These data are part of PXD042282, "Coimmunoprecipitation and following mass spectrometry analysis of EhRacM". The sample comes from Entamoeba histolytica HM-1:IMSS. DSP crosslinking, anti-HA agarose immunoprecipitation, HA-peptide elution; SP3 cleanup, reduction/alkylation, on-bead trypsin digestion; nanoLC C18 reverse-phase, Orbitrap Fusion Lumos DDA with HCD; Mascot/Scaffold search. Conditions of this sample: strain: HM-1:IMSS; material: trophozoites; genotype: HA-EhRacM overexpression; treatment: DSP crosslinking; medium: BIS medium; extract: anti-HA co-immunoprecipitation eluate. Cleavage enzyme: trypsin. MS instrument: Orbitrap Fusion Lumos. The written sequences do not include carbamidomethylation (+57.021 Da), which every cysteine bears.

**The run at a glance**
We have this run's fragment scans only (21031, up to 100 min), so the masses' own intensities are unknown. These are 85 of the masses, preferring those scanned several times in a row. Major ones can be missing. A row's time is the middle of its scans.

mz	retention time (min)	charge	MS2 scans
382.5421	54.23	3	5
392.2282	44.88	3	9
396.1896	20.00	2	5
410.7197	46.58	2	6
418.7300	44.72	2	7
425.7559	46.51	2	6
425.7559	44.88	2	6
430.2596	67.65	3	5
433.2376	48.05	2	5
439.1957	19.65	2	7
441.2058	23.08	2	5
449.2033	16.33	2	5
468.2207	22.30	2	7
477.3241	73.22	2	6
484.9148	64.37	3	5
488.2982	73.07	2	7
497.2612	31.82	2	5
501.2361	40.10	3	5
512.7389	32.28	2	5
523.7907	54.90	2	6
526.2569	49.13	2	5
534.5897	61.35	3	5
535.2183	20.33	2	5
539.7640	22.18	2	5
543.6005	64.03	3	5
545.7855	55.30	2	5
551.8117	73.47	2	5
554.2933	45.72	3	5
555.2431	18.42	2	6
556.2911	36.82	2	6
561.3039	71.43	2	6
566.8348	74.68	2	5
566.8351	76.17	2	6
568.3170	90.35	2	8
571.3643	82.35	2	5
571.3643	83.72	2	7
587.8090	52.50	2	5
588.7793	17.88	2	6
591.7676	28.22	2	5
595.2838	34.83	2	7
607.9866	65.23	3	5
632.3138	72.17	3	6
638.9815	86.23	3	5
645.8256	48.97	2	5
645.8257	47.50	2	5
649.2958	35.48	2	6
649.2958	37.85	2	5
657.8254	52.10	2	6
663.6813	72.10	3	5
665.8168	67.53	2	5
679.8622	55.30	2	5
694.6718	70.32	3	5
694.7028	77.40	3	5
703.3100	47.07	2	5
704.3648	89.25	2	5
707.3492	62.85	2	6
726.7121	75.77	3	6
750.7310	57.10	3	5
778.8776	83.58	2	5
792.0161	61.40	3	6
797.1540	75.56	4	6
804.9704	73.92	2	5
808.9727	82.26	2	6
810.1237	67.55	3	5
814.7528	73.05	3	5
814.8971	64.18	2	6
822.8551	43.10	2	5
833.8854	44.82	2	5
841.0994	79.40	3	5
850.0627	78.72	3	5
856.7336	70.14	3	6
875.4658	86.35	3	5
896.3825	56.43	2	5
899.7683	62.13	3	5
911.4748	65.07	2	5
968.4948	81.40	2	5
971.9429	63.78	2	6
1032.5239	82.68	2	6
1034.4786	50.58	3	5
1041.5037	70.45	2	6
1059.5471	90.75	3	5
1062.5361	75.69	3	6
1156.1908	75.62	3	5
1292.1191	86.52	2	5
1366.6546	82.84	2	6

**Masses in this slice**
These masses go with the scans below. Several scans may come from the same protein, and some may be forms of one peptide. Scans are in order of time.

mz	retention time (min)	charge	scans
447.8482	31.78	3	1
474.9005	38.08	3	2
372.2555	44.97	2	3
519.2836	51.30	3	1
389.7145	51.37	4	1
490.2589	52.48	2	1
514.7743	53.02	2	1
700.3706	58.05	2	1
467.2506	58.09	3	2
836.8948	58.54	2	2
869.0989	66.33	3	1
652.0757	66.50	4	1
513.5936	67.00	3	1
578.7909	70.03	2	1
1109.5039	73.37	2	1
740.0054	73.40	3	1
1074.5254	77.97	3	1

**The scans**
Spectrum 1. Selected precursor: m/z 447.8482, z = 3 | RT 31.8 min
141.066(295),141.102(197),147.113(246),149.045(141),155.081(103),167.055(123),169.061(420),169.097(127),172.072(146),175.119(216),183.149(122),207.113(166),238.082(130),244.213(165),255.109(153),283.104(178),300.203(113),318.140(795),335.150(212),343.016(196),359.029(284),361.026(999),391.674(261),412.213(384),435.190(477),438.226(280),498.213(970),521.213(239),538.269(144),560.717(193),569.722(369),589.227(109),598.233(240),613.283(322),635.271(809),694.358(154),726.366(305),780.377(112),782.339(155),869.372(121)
Likeliest peptide: EGNGDSFHYCR (firm)
Source protein: 1,4-alpha-glucan branching enzyme (EHI_106090, C4M384)
Fragment assignments:
* 175.119 = y1+
* 335.150 = y2+
* 498.213 = y3+
* 635.271 = y4+
* 318.140 = y4++
* 782.339 = y5+
* 391.674 = y5++
* 869.372 = y6+
* 435.190 = y6++
* 521.213 = y8++
* 569.722 = y9-NH3++
* 598.233 = y10-NH3++
* 169.061 = b2-H2O+
* 283.104 = b3-H2O+
* 172.072 = GN internal

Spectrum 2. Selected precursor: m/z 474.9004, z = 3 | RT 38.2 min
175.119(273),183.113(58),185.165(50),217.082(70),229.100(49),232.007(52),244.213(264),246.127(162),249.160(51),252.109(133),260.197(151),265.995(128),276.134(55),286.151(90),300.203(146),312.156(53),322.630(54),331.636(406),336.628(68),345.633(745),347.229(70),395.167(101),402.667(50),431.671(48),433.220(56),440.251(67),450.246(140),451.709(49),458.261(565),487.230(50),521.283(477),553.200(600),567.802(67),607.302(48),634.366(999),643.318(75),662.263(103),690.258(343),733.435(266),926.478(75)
Likeliest peptide: HNEGDHVLAFQR (firm)
Source protein: 1,4-alpha-glucan branching enzyme (EHI_106090, C4M384)
Fragment assignments:
* 175.119 = y1+
* 450.246 = y3+
* 521.283 = y4+
* 634.366 = y5+
* 733.435 = y6+
* 643.318 = y11++
* 252.109 = b2+
* 553.200 = b5+
* 690.258 = b6+
* 345.633 = b6++
* 395.167 = b7++
* 451.709 = b8++
* 487.230 = b9++
* 286.151 = y2-NH3+
* 433.220 = y3-NH3+
* 336.628 = b6-H2O++
* 662.263 = a6+
* 276.134 = FQ internal

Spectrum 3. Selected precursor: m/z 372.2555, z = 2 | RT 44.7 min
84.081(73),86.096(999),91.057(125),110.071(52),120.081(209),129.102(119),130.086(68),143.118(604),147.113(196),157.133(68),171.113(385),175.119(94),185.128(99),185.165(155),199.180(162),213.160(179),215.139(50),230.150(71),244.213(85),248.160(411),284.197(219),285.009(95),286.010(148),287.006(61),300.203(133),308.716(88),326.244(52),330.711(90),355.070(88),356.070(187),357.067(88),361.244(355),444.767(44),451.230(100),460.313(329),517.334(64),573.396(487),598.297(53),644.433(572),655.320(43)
Likeliest peptide: VAIVLTK (firm)
Source protein: 1,4-alpha-glucan branching enzyme (EHI_106090, C4M384)
Fragment assignments:
* 147.113 = y1+
* 248.160 = y2+
* 361.244 = y3+
* 460.313 = y4+
* 573.396 = y5+
* 644.433 = y6+
* 171.113 = b2+
* 284.197 = b3+
* 129.102 = y1-H2O+
* 130.086 = y1-NH3+
* 230.150 = y2-H2O+
* 143.118 = a2+
* 157.133 = AI-CO internal
* 185.128 = AI internal
* 185.165 = IV-CO internal
* 213.160 = IV internal
* 215.139 = LT internal
* 326.244 = IVL internal
* 84.081 = K-NH3 immonium
* 86.096 = L/I immonium

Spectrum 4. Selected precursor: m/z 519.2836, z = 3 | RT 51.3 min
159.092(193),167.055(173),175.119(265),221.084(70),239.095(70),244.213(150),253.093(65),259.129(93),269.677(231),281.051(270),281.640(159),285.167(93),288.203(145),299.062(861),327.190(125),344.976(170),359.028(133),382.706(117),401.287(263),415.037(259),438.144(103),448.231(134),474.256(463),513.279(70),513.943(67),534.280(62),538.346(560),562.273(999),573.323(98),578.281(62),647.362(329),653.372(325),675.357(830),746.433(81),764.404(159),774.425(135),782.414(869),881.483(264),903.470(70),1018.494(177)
Likeliest peptide: RQYNLVEDHLLR (firm)
Source protein: 1,4-alpha-glucan branching enzyme (EHI_106090, C4M384)
Fragment assignments:
* 175.119 = y1+
* 288.203 = y2+
* 401.287 = y3+
* 538.346 = y4+
* 269.677 = y4++
* 653.372 = y5+
* 327.190 = y5++
* 782.414 = y6+
* 881.483 = y7+
* 285.167 = b2+
* 448.231 = b3+
* 562.273 = b4+
* 281.640 = b4++
* 675.357 = b5+
* 774.425 = b6+
* 903.470 = b7+
* 1018.494 = b8+
* 578.281 = b9++
* 764.404 = y6-H2O+
* 382.706 = y6-H2O++
* 534.280 = a4+
* 647.362 = a5+
* 746.433 = a6+
* 513.279 = parent-H2O+++
* 253.093 = DH internal

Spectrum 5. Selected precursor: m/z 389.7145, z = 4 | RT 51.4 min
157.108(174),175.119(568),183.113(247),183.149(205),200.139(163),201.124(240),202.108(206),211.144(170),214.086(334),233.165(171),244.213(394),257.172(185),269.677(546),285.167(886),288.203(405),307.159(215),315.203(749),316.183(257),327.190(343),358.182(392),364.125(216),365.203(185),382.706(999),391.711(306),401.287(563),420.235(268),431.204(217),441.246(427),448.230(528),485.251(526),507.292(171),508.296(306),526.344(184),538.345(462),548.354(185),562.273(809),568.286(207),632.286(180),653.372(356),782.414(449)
The same neutral mass as scan 4, in a different charge state and at about the same time. Recurring here: scan 4's y1+, y2+, y3+, y4+, y4++, y5+, y5++ and y6+.
Likeliest peptide: RQYNLVEDHLLR (firm)
Source protein: 1,4-alpha-glucan branching enzyme (EHI_106090, C4M384)
Fragment assignments:
* 175.119 = y1+
* 288.203 = y2+
* 401.287 = y3+
* 538.345 = y4+
* 269.677 = y4++
* 653.372 = y5+
* 327.190 = y5++
* 782.414 = y6+
* 391.711 = y6++
* 441.246 = y7++
* 285.167 = b2+
* 448.230 = b3+
* 562.273 = b4+
* 157.108 = y1-H2O+
* 382.706 = y6-H2O++
* 431.204 = b3-NH3+
* 257.172 = a2+
* 420.235 = a3+

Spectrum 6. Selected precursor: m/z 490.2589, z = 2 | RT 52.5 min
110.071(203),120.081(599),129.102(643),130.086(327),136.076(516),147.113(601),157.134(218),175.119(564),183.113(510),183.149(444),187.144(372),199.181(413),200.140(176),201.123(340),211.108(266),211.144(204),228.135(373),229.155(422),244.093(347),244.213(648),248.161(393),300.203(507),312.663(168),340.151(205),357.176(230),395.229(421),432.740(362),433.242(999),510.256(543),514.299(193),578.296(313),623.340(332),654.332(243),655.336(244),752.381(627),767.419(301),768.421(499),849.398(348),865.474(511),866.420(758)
Likeliest peptide: LNELDFTK (firm)
Source protein: EH-domain containing protein, putative (EHI_152680, C4LSV2)
Fragment assignments:
* 147.113 = y1+
* 248.161 = y2+
* 395.229 = y3+
* 510.256 = y4+
* 623.340 = y5+
* 752.381 = y6+
* 866.420 = y7+
* 228.135 = b2+
* 357.176 = b3+
* 129.102 = y1-H2O+
* 130.086 = y1-NH3+
* 849.398 = y7-NH3+
* 211.108 = b2-NH3+
* 340.151 = b3-NH3+
* 200.140 = a2+
* 120.081 = F immonium

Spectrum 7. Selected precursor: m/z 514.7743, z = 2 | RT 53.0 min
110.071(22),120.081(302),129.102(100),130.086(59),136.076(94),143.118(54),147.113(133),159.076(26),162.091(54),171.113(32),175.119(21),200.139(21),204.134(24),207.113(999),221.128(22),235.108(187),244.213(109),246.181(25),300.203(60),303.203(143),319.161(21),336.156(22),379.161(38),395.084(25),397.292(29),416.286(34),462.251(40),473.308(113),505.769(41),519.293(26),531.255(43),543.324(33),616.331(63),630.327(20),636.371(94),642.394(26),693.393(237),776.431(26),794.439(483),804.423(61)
Likeliest peptide: SFTGYGIGVK (firm)
Source protein: 1,4-alpha-glucan branching enzyme (EHI_106090, C4M384)
Fragment assignments:
* 147.113 = y1+
* 246.181 = y2+
* 303.203 = y3+
* 416.286 = y4+
* 473.308 = y5+
* 636.371 = y6+
* 693.393 = y7+
* 794.439 = y8+
* 235.108 = b2+
* 336.156 = b3+
* 129.102 = y1-H2O+
* 130.086 = y1-NH3+
* 776.431 = y8-H2O+
* 462.251 = y9-H2O++
* 207.113 = a2+
* 505.769 = parent-H2O++
* 143.118 = GI-CO internal
* 159.076 = TG internal
* 171.113 = GI internal
* 379.161 = TGYG internal
* 120.081 = F immonium
* 136.076 = Y immonium

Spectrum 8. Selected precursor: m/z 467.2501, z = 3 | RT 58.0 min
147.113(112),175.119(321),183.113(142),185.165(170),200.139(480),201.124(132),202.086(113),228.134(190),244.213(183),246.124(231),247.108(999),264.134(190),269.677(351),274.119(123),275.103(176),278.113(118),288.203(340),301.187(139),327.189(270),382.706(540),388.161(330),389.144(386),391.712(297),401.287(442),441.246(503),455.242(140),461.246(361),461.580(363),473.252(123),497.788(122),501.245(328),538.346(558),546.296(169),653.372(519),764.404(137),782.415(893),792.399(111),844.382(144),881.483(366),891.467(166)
Compared with scan 5, the neutral mass is about 156.10 Da lighter. Shared peaks include that scan's y3+, y4+, y4++, y5+, y5++, y6+, y6++ and y7++.
Likeliest peptide: QYNLVEDHLLR (firm)
Source protein: 1,4-alpha-glucan branching enzyme (EHI_106090, C4M384)
Fragment assignments:
* 175.119 = y1+
* 288.203 = y2+
* 401.287 = y3+
* 538.346 = y4+
* 269.677 = y4++
* 653.372 = y5+
* 327.189 = y5++
* 782.415 = y6+
* 391.712 = y6++
* 881.483 = y7+
* 441.246 = y7++
* 497.788 = y8++
* 764.404 = y6-H2O+
* 382.706 = y6-H2O++
* 546.296 = y9-NH3++
* 274.119 = b2-H2O+
* 275.103 = b2-NH3+
* 388.161 = b3-H2O+
* 389.144 = b3-NH3+
* 501.245 = b4-H2O+
* 844.382 = b7-H2O+
* 264.134 = a2+
* 461.246 = parent-H2O+++
* 200.139 = NL-CO internal
* 228.134 = NL internal
* 278.113 = YN internal
* 461.580 = parent-H2O+++ isotope

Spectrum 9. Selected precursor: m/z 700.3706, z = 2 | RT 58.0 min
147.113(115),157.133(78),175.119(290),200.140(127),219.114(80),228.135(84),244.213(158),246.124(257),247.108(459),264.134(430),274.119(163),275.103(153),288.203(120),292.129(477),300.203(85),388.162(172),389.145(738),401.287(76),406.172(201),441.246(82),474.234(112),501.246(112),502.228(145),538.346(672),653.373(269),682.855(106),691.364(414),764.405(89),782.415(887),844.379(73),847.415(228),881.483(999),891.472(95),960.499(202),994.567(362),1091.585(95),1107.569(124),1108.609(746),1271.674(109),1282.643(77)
Same neutral mass as scan 8, at another charge and at about the same time. The peaks in common include that scan's y1+, y2+, y3+, y4+, y5+, y6+, y7+ and y7++.
Likeliest peptide: QYNLVEDHLLR (firm)
Source protein: 1,4-alpha-glucan branching enzyme (EHI_106090, C4M384)
Fragment assignments:
* 175.119 = y1+
* 288.203 = y2+
* 401.287 = y3+
* 538.346 = y4+
* 653.373 = y5+
* 782.415 = y6+
* 881.483 = y7+
* 441.246 = y7++
* 994.567 = y8+
* 1108.609 = y9+
* 1271.674 = y10+
* 292.129 = b2+
* 406.172 = b3+
* 764.405 = y6-H2O+
* 1091.585 = y9-NH3+
* 274.119 = b2-H2O+
* 275.103 = b2-NH3+
* 388.162 = b3-H2O+
* 389.145 = b3-NH3+
* 501.246 = b4-H2O+
* 502.228 = b4-NH3+
* 844.379 = b7-H2O+
* 264.134 = a2+
* 691.364 = parent-H2O++
* 200.140 = NL-CO internal
* 228.135 = NL internal

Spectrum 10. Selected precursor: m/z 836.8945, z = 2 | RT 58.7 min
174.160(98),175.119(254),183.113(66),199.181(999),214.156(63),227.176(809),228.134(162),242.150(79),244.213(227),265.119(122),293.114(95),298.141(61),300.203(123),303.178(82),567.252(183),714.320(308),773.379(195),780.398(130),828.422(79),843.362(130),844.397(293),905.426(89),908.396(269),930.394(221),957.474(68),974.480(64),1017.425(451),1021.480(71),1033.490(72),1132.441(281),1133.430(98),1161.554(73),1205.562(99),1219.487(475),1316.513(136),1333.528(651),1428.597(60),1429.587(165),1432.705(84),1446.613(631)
Likeliest peptide: IILNSDSSEFGGYDR (firm)
Source protein: 1,4-alpha-glucan branching enzyme (EHI_106090, C4M384)
Fragment assignments:
* 175.119 = y1+
* 567.252 = y5+
* 714.320 = y6+
* 843.362 = y7+
* 930.394 = y8+
* 1017.425 = y9+
* 1219.487 = y11+
* 1333.528 = y12+
* 1446.613 = y13+
* 227.176 = b2+
* 1316.513 = y12-NH3+
* 1428.597 = y13-H2O+
* 1429.587 = y13-NH3+
* 199.181 = a2+
* 228.134 = LN internal

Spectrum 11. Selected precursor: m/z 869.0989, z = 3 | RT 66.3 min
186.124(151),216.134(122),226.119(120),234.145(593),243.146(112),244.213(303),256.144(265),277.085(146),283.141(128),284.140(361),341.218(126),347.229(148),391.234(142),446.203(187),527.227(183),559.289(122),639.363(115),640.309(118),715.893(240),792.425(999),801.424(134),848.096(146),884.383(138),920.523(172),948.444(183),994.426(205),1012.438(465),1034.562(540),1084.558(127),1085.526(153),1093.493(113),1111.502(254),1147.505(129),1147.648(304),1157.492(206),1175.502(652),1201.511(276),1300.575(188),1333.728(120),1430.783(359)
Likeliest peptide: EM[Oxidation]LHLEDQYPWLNKPNAYISK (firm)
Source protein: 1,4-alpha-glucan branching enzyme (EHI_106090, C4M384)
Fragment assignments:
* 234.145 = y2+
* 347.229 = y3+
* 792.425 = y7+
* 920.523 = y8+
* 1034.562 = y9+
* 1147.648 = y10+
* 1333.728 = y11+
* 1430.783 = y12+
* 715.893 = y12++
* 277.085 = b2+
* 527.227 = b4+
* 640.309 = b5+
* 884.383 = b7+
* 1012.438 = b8+
* 1175.502 = b9+
* 216.134 = y2-H2O+
* 948.444 = b8-CH4SO+
* 994.426 = b8-H2O+
* 1111.502 = b9-CH4SO+
* 1157.492 = b9-H2O+
* 1147.505 = a9+
* 243.146 = NK internal
* 256.144 = PW-CO internal
* 283.141 = PNA internal
* 284.140 = PW internal
* 446.203 = PNAY internal
* 559.289 = PNAYI internal
* 639.363 = PWLNK internal

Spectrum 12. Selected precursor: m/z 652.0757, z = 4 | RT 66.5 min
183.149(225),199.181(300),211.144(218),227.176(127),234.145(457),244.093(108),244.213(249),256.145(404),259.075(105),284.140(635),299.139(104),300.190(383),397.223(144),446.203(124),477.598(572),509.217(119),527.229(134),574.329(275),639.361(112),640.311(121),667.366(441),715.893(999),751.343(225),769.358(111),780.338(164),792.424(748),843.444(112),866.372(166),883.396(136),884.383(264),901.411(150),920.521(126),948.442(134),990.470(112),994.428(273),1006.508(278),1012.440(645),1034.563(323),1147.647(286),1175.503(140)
Same neutral mass as scan 11, in a different charge state and at about the same time. Shared peaks include that scan's b8+, b9+, y2+, y7+, y8+, y9+, y10+ and y12++.
Likeliest peptide: EM[Oxidation]LHLEDQYPWLNKPNAYISK (firm)
Source protein: 1,4-alpha-glucan branching enzyme (EHI_106090, C4M384)
Fragment assignments:
* 234.145 = y2+
* 792.424 = y7+
* 920.521 = y8+
* 1034.563 = y9+
* 1147.647 = y10+
* 574.329 = y10++
* 667.366 = y11++
* 715.893 = y12++
* 477.598 = y12+++
* 527.229 = b4+
* 640.311 = b5+
* 769.358 = b6+
* 884.383 = b7+
* 1012.440 = b8+
* 1175.503 = b9+
* 259.075 = b2-H2O+
* 509.217 = b4-H2O+
* 751.343 = b6-H2O+
* 866.372 = b7-H2O+
* 948.442 = b8-CH4SO+
* 994.428 = b8-H2O+
* 244.093 = DQ internal
* 256.145 = PW-CO internal
* 284.140 = PW internal
* 397.223 = PWL internal
* 446.203 = PNAY internal
* 639.361 = PWLNK internal

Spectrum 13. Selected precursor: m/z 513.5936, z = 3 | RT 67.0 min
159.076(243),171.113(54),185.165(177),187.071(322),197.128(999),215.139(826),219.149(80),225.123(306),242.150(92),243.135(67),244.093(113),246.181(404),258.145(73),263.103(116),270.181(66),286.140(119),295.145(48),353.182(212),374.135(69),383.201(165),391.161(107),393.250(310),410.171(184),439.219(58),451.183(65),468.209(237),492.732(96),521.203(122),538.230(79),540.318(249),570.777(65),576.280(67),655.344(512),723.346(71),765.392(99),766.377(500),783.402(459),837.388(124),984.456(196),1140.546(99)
Likeliest peptide: GEVIGVFNFHYEK (firm)
Source protein: 1,4-alpha-glucan branching enzyme (EHI_106090, C4M384)
Fragment assignments:
* 439.219 = y3+
* 576.280 = y4+
* 723.346 = y5+
* 837.388 = y6+
* 984.456 = y7+
* 492.732 = y7++
* 1140.546 = y9+
* 570.777 = y9++
* 187.071 = b2+
* 286.140 = b3+
* 159.076 = a2+
* 258.145 = a3+
Probably mixed in: ELQDFFVK, 2+, precursor 513.27. Ions: b2+ 243.135, y2+ 246.181, y3+ 393.250, y4+ 540.318, y5+ 655.344, y6+ 783.402

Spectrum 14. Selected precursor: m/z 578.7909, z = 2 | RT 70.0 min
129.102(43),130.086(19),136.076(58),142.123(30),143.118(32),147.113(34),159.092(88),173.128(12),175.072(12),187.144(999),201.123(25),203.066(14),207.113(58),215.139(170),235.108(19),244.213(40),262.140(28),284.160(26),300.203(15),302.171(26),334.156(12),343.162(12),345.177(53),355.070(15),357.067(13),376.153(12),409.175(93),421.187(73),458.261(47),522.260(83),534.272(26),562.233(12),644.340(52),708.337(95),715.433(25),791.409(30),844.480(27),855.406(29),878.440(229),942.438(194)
Likeliest peptide: TISFWLM[Oxidation]DK (firm)
Source protein: 1,4-alpha-glucan branching enzyme (EHI_106090, C4M384)
Fragment assignments:
* 147.113 = y1+
* 262.140 = y2+
* 409.175 = y3+
* 522.260 = y4+
* 708.337 = y5+
* 855.406 = y6+
* 942.438 = y7+
* 215.139 = b2+
* 302.171 = b3+
* 129.102 = y1-H2O+
* 130.086 = y1-NH3+
* 345.177 = y3-CH4SO+
* 458.261 = y4-CH4SO+
* 644.340 = y5-CH4SO+
* 791.409 = y6-CH4SO+
* 878.440 = y7-CH4SO+
* 284.160 = b3-H2O+
* 187.144 = a2+
* 173.128 = IS-CO internal
* 201.123 = IS internal
* 207.113 = SF-CO internal
* 235.108 = SF internal
* 334.156 = FW internal
* 376.153 = LM[Oxidation]D internal
* 421.187 = SFW internal
* 534.272 = ISFW internal
* 562.233 = WLM[Oxidation]D internal
* 159.092 = W immonium

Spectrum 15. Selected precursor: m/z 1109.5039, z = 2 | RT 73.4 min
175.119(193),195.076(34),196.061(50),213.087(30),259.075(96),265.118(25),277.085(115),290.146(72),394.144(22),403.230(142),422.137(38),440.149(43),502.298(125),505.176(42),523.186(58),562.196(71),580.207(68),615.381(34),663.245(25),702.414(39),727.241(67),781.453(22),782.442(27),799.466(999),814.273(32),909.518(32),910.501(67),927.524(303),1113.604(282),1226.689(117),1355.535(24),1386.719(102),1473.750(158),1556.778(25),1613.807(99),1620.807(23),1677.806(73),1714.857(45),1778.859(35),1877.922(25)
Likeliest peptide: EM[Oxidation]YTGM[Oxidation]SCLWQPSLVIDR (firm)
Source protein: 1,4-alpha-glucan branching enzyme (EHI_106090, C4M384)
Fragment assignments:
* 175.119 = y1+
* 290.146 = y2+
* 403.230 = y3+
* 502.298 = y4+
* 615.381 = y5+
* 702.414 = y6+
* 799.466 = y7+
* 927.524 = y8+
* 1113.604 = y9+
* 1226.689 = y10+
* 1386.719 = y11+
* 1473.750 = y12+
* 1677.806 = y14+
* 1778.859 = y15+
* 277.085 = b2+
* 440.149 = b3+
* 781.453 = y7-H2O+
* 782.442 = y7-NH3+
* 909.518 = y8-H2O+
* 910.501 = y8-NH3+
* 1556.778 = y13-CH4SO+
* 1613.807 = y14-CH4SO+
* 1714.857 = y15-CH4SO+
* 1877.922 = y16-CH4SO+
* 213.087 = b2-CH4SO+
* 259.075 = b2-H2O+
* 422.137 = b3-H2O+
* 523.186 = b4-H2O+
* 580.207 = b5-H2O+
* 727.241 = b6-H2O+
* 814.273 = b7-H2O+
* 1355.535 = b11-CH4SO+
* 265.118 = YT internal

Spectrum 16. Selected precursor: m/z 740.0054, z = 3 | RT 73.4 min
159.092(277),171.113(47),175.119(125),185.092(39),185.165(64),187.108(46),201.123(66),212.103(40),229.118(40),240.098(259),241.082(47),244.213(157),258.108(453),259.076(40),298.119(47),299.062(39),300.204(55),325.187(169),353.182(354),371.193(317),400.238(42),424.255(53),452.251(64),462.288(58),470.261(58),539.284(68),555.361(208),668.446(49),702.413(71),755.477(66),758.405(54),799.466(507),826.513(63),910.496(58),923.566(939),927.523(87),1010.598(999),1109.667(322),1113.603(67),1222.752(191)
The same neutral mass as scan 15, in a different charge state and at about the same time. Shared peaks include that scan's y1+, y6+, y7+, y8+ and y9+.
Likeliest peptide: EM[Oxidation]YTGM[Oxidation]SCLWQPSLVIDR (good)
Source protein: 1,4-alpha-glucan branching enzyme (EHI_106090, C4M384)
Fragment assignments:
* 175.119 = y1+
* 702.413 = y6+
* 799.466 = y7+
* 400.238 = y7++
* 927.523 = y8+
* 1113.603 = y9+
* 910.496 = y8-NH3+
* 259.076 = b2-H2O+
* 159.092 = W immonium
Probably mixed in: EQLVSPASLPGLIR, 2+, precursor 740.43. Ions: b2+ 258.108, b3+ 371.193, b4+ 470.261, y5+ 555.361, y6+ 668.446, y7+ 755.477, y8+ 826.513, y9+ 923.566, y10+ 1010.598, y11+ 1109.667, y12+ 1222.752

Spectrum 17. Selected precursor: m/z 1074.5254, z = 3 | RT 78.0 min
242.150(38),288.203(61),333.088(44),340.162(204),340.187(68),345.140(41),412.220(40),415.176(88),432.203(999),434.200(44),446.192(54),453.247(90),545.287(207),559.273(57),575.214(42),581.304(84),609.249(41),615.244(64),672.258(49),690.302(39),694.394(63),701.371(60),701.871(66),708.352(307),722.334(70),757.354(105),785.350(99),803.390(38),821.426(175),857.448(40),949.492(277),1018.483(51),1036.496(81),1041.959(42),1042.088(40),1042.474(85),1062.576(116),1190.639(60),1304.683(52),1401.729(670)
Likeliest peptide: ITSQEYVSQPIECDGLPNQIQIYIPCR (good)
Source protein: 1,4-alpha-glucan branching enzyme (EHI_106090, C4M384)
Fragment assignments:
* 432.203 = y3+
* 545.287 = y4+
* 708.352 = y5+
* 821.426 = y6+
* 949.492 = y7+
* 1062.576 = y8+
* 1190.639 = y9+
* 1304.683 = y10+
* 1401.729 = y11+
* 701.371 = y11++
* 559.273 = b5+
* 722.334 = b6+
* 1036.496 = b9+
* 415.176 = y3-NH3+
* 412.220 = b4-H2O+
* 803.390 = b7-H2O+
* 1018.483 = b9-H2O+
* 242.150 = QI internal
* 333.088 = CDG internal
* 340.162 = PNQ internal
* 340.187 = PIE internal
* 345.140 = SQE internal
* 446.192 = TSQE internal
* 453.247 = LPNQ internal
* 581.304 = PNQIQ internal
* 615.244 = PIECD internal
* 701.871 = y11++ isotope

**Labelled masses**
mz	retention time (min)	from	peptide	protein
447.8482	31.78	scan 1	EGNGDSFHYCR	1,4-alpha-glucan branching enzyme (C4M384)
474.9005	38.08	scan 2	HNEGDHVLAFQR	1,4-alpha-glucan branching enzyme (C4M384)
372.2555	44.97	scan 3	VAIVLTK	1,4-alpha-glucan branching enzyme (C4M384)
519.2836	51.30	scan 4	RQYNLVEDHLLR	1,4-alpha-glucan branching enzyme (C4M384)
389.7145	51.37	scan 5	RQYNLVEDHLLR	1,4-alpha-glucan branching enzyme (C4M384)
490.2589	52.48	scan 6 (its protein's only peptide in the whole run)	LNELDFTK	EH-domain containing protein, putative (C4LSV2) (rests on one peptide)
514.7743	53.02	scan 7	SFTGYGIGVK	1,4-alpha-glucan branching enzyme (C4M384)
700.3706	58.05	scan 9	QYNLVEDHLLR	1,4-alpha-glucan branching enzyme (C4M384)
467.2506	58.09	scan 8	QYNLVEDHLLR	1,4-alpha-glucan branching enzyme (C4M384)
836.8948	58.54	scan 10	IILNSDSSEFGGYDR	1,4-alpha-glucan branching enzyme (C4M384)
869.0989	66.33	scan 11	EM[Oxidation]LHLEDQYPWLNKPNAYISK	1,4-alpha-glucan branching enzyme (C4M384)
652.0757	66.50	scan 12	EM[Oxidation]LHLEDQYPWLNKPNAYISK	1,4-alpha-glucan branching enzyme (C4M384)
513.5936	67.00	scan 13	GEVIGVFNFHYEK	1,4-alpha-glucan branching enzyme (C4M384)
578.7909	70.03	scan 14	TISFWLM[Oxidation]DK	1,4-alpha-glucan branching enzyme (C4M384)
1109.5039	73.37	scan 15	EM[Oxidation]YTGM[Oxidation]SCLWQPSLVIDR	1,4-alpha-glucan branching enzyme (C4M384)
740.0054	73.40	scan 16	EM[Oxidation]YTGM[Oxidation]SCLWQPSLVIDR	1,4-alpha-glucan branching enzyme (C4M384)
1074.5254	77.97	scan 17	ITSQEYVSQPIECDGLPNQIQIYIPCR	1,4-alpha-glucan branching enzyme (C4M384)

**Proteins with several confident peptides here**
- Scans 1, 2, 3, 4, 5, 7, 8, 9, 10, 11, 12, 13, 14, 15, 16 and 17: 12 peptides of 1,4-alpha-glucan branching enzyme (EHI_106090, C4M384). These scans cover residues 471-497, 536-558, 568-623 and 630-678 of its 680 residues.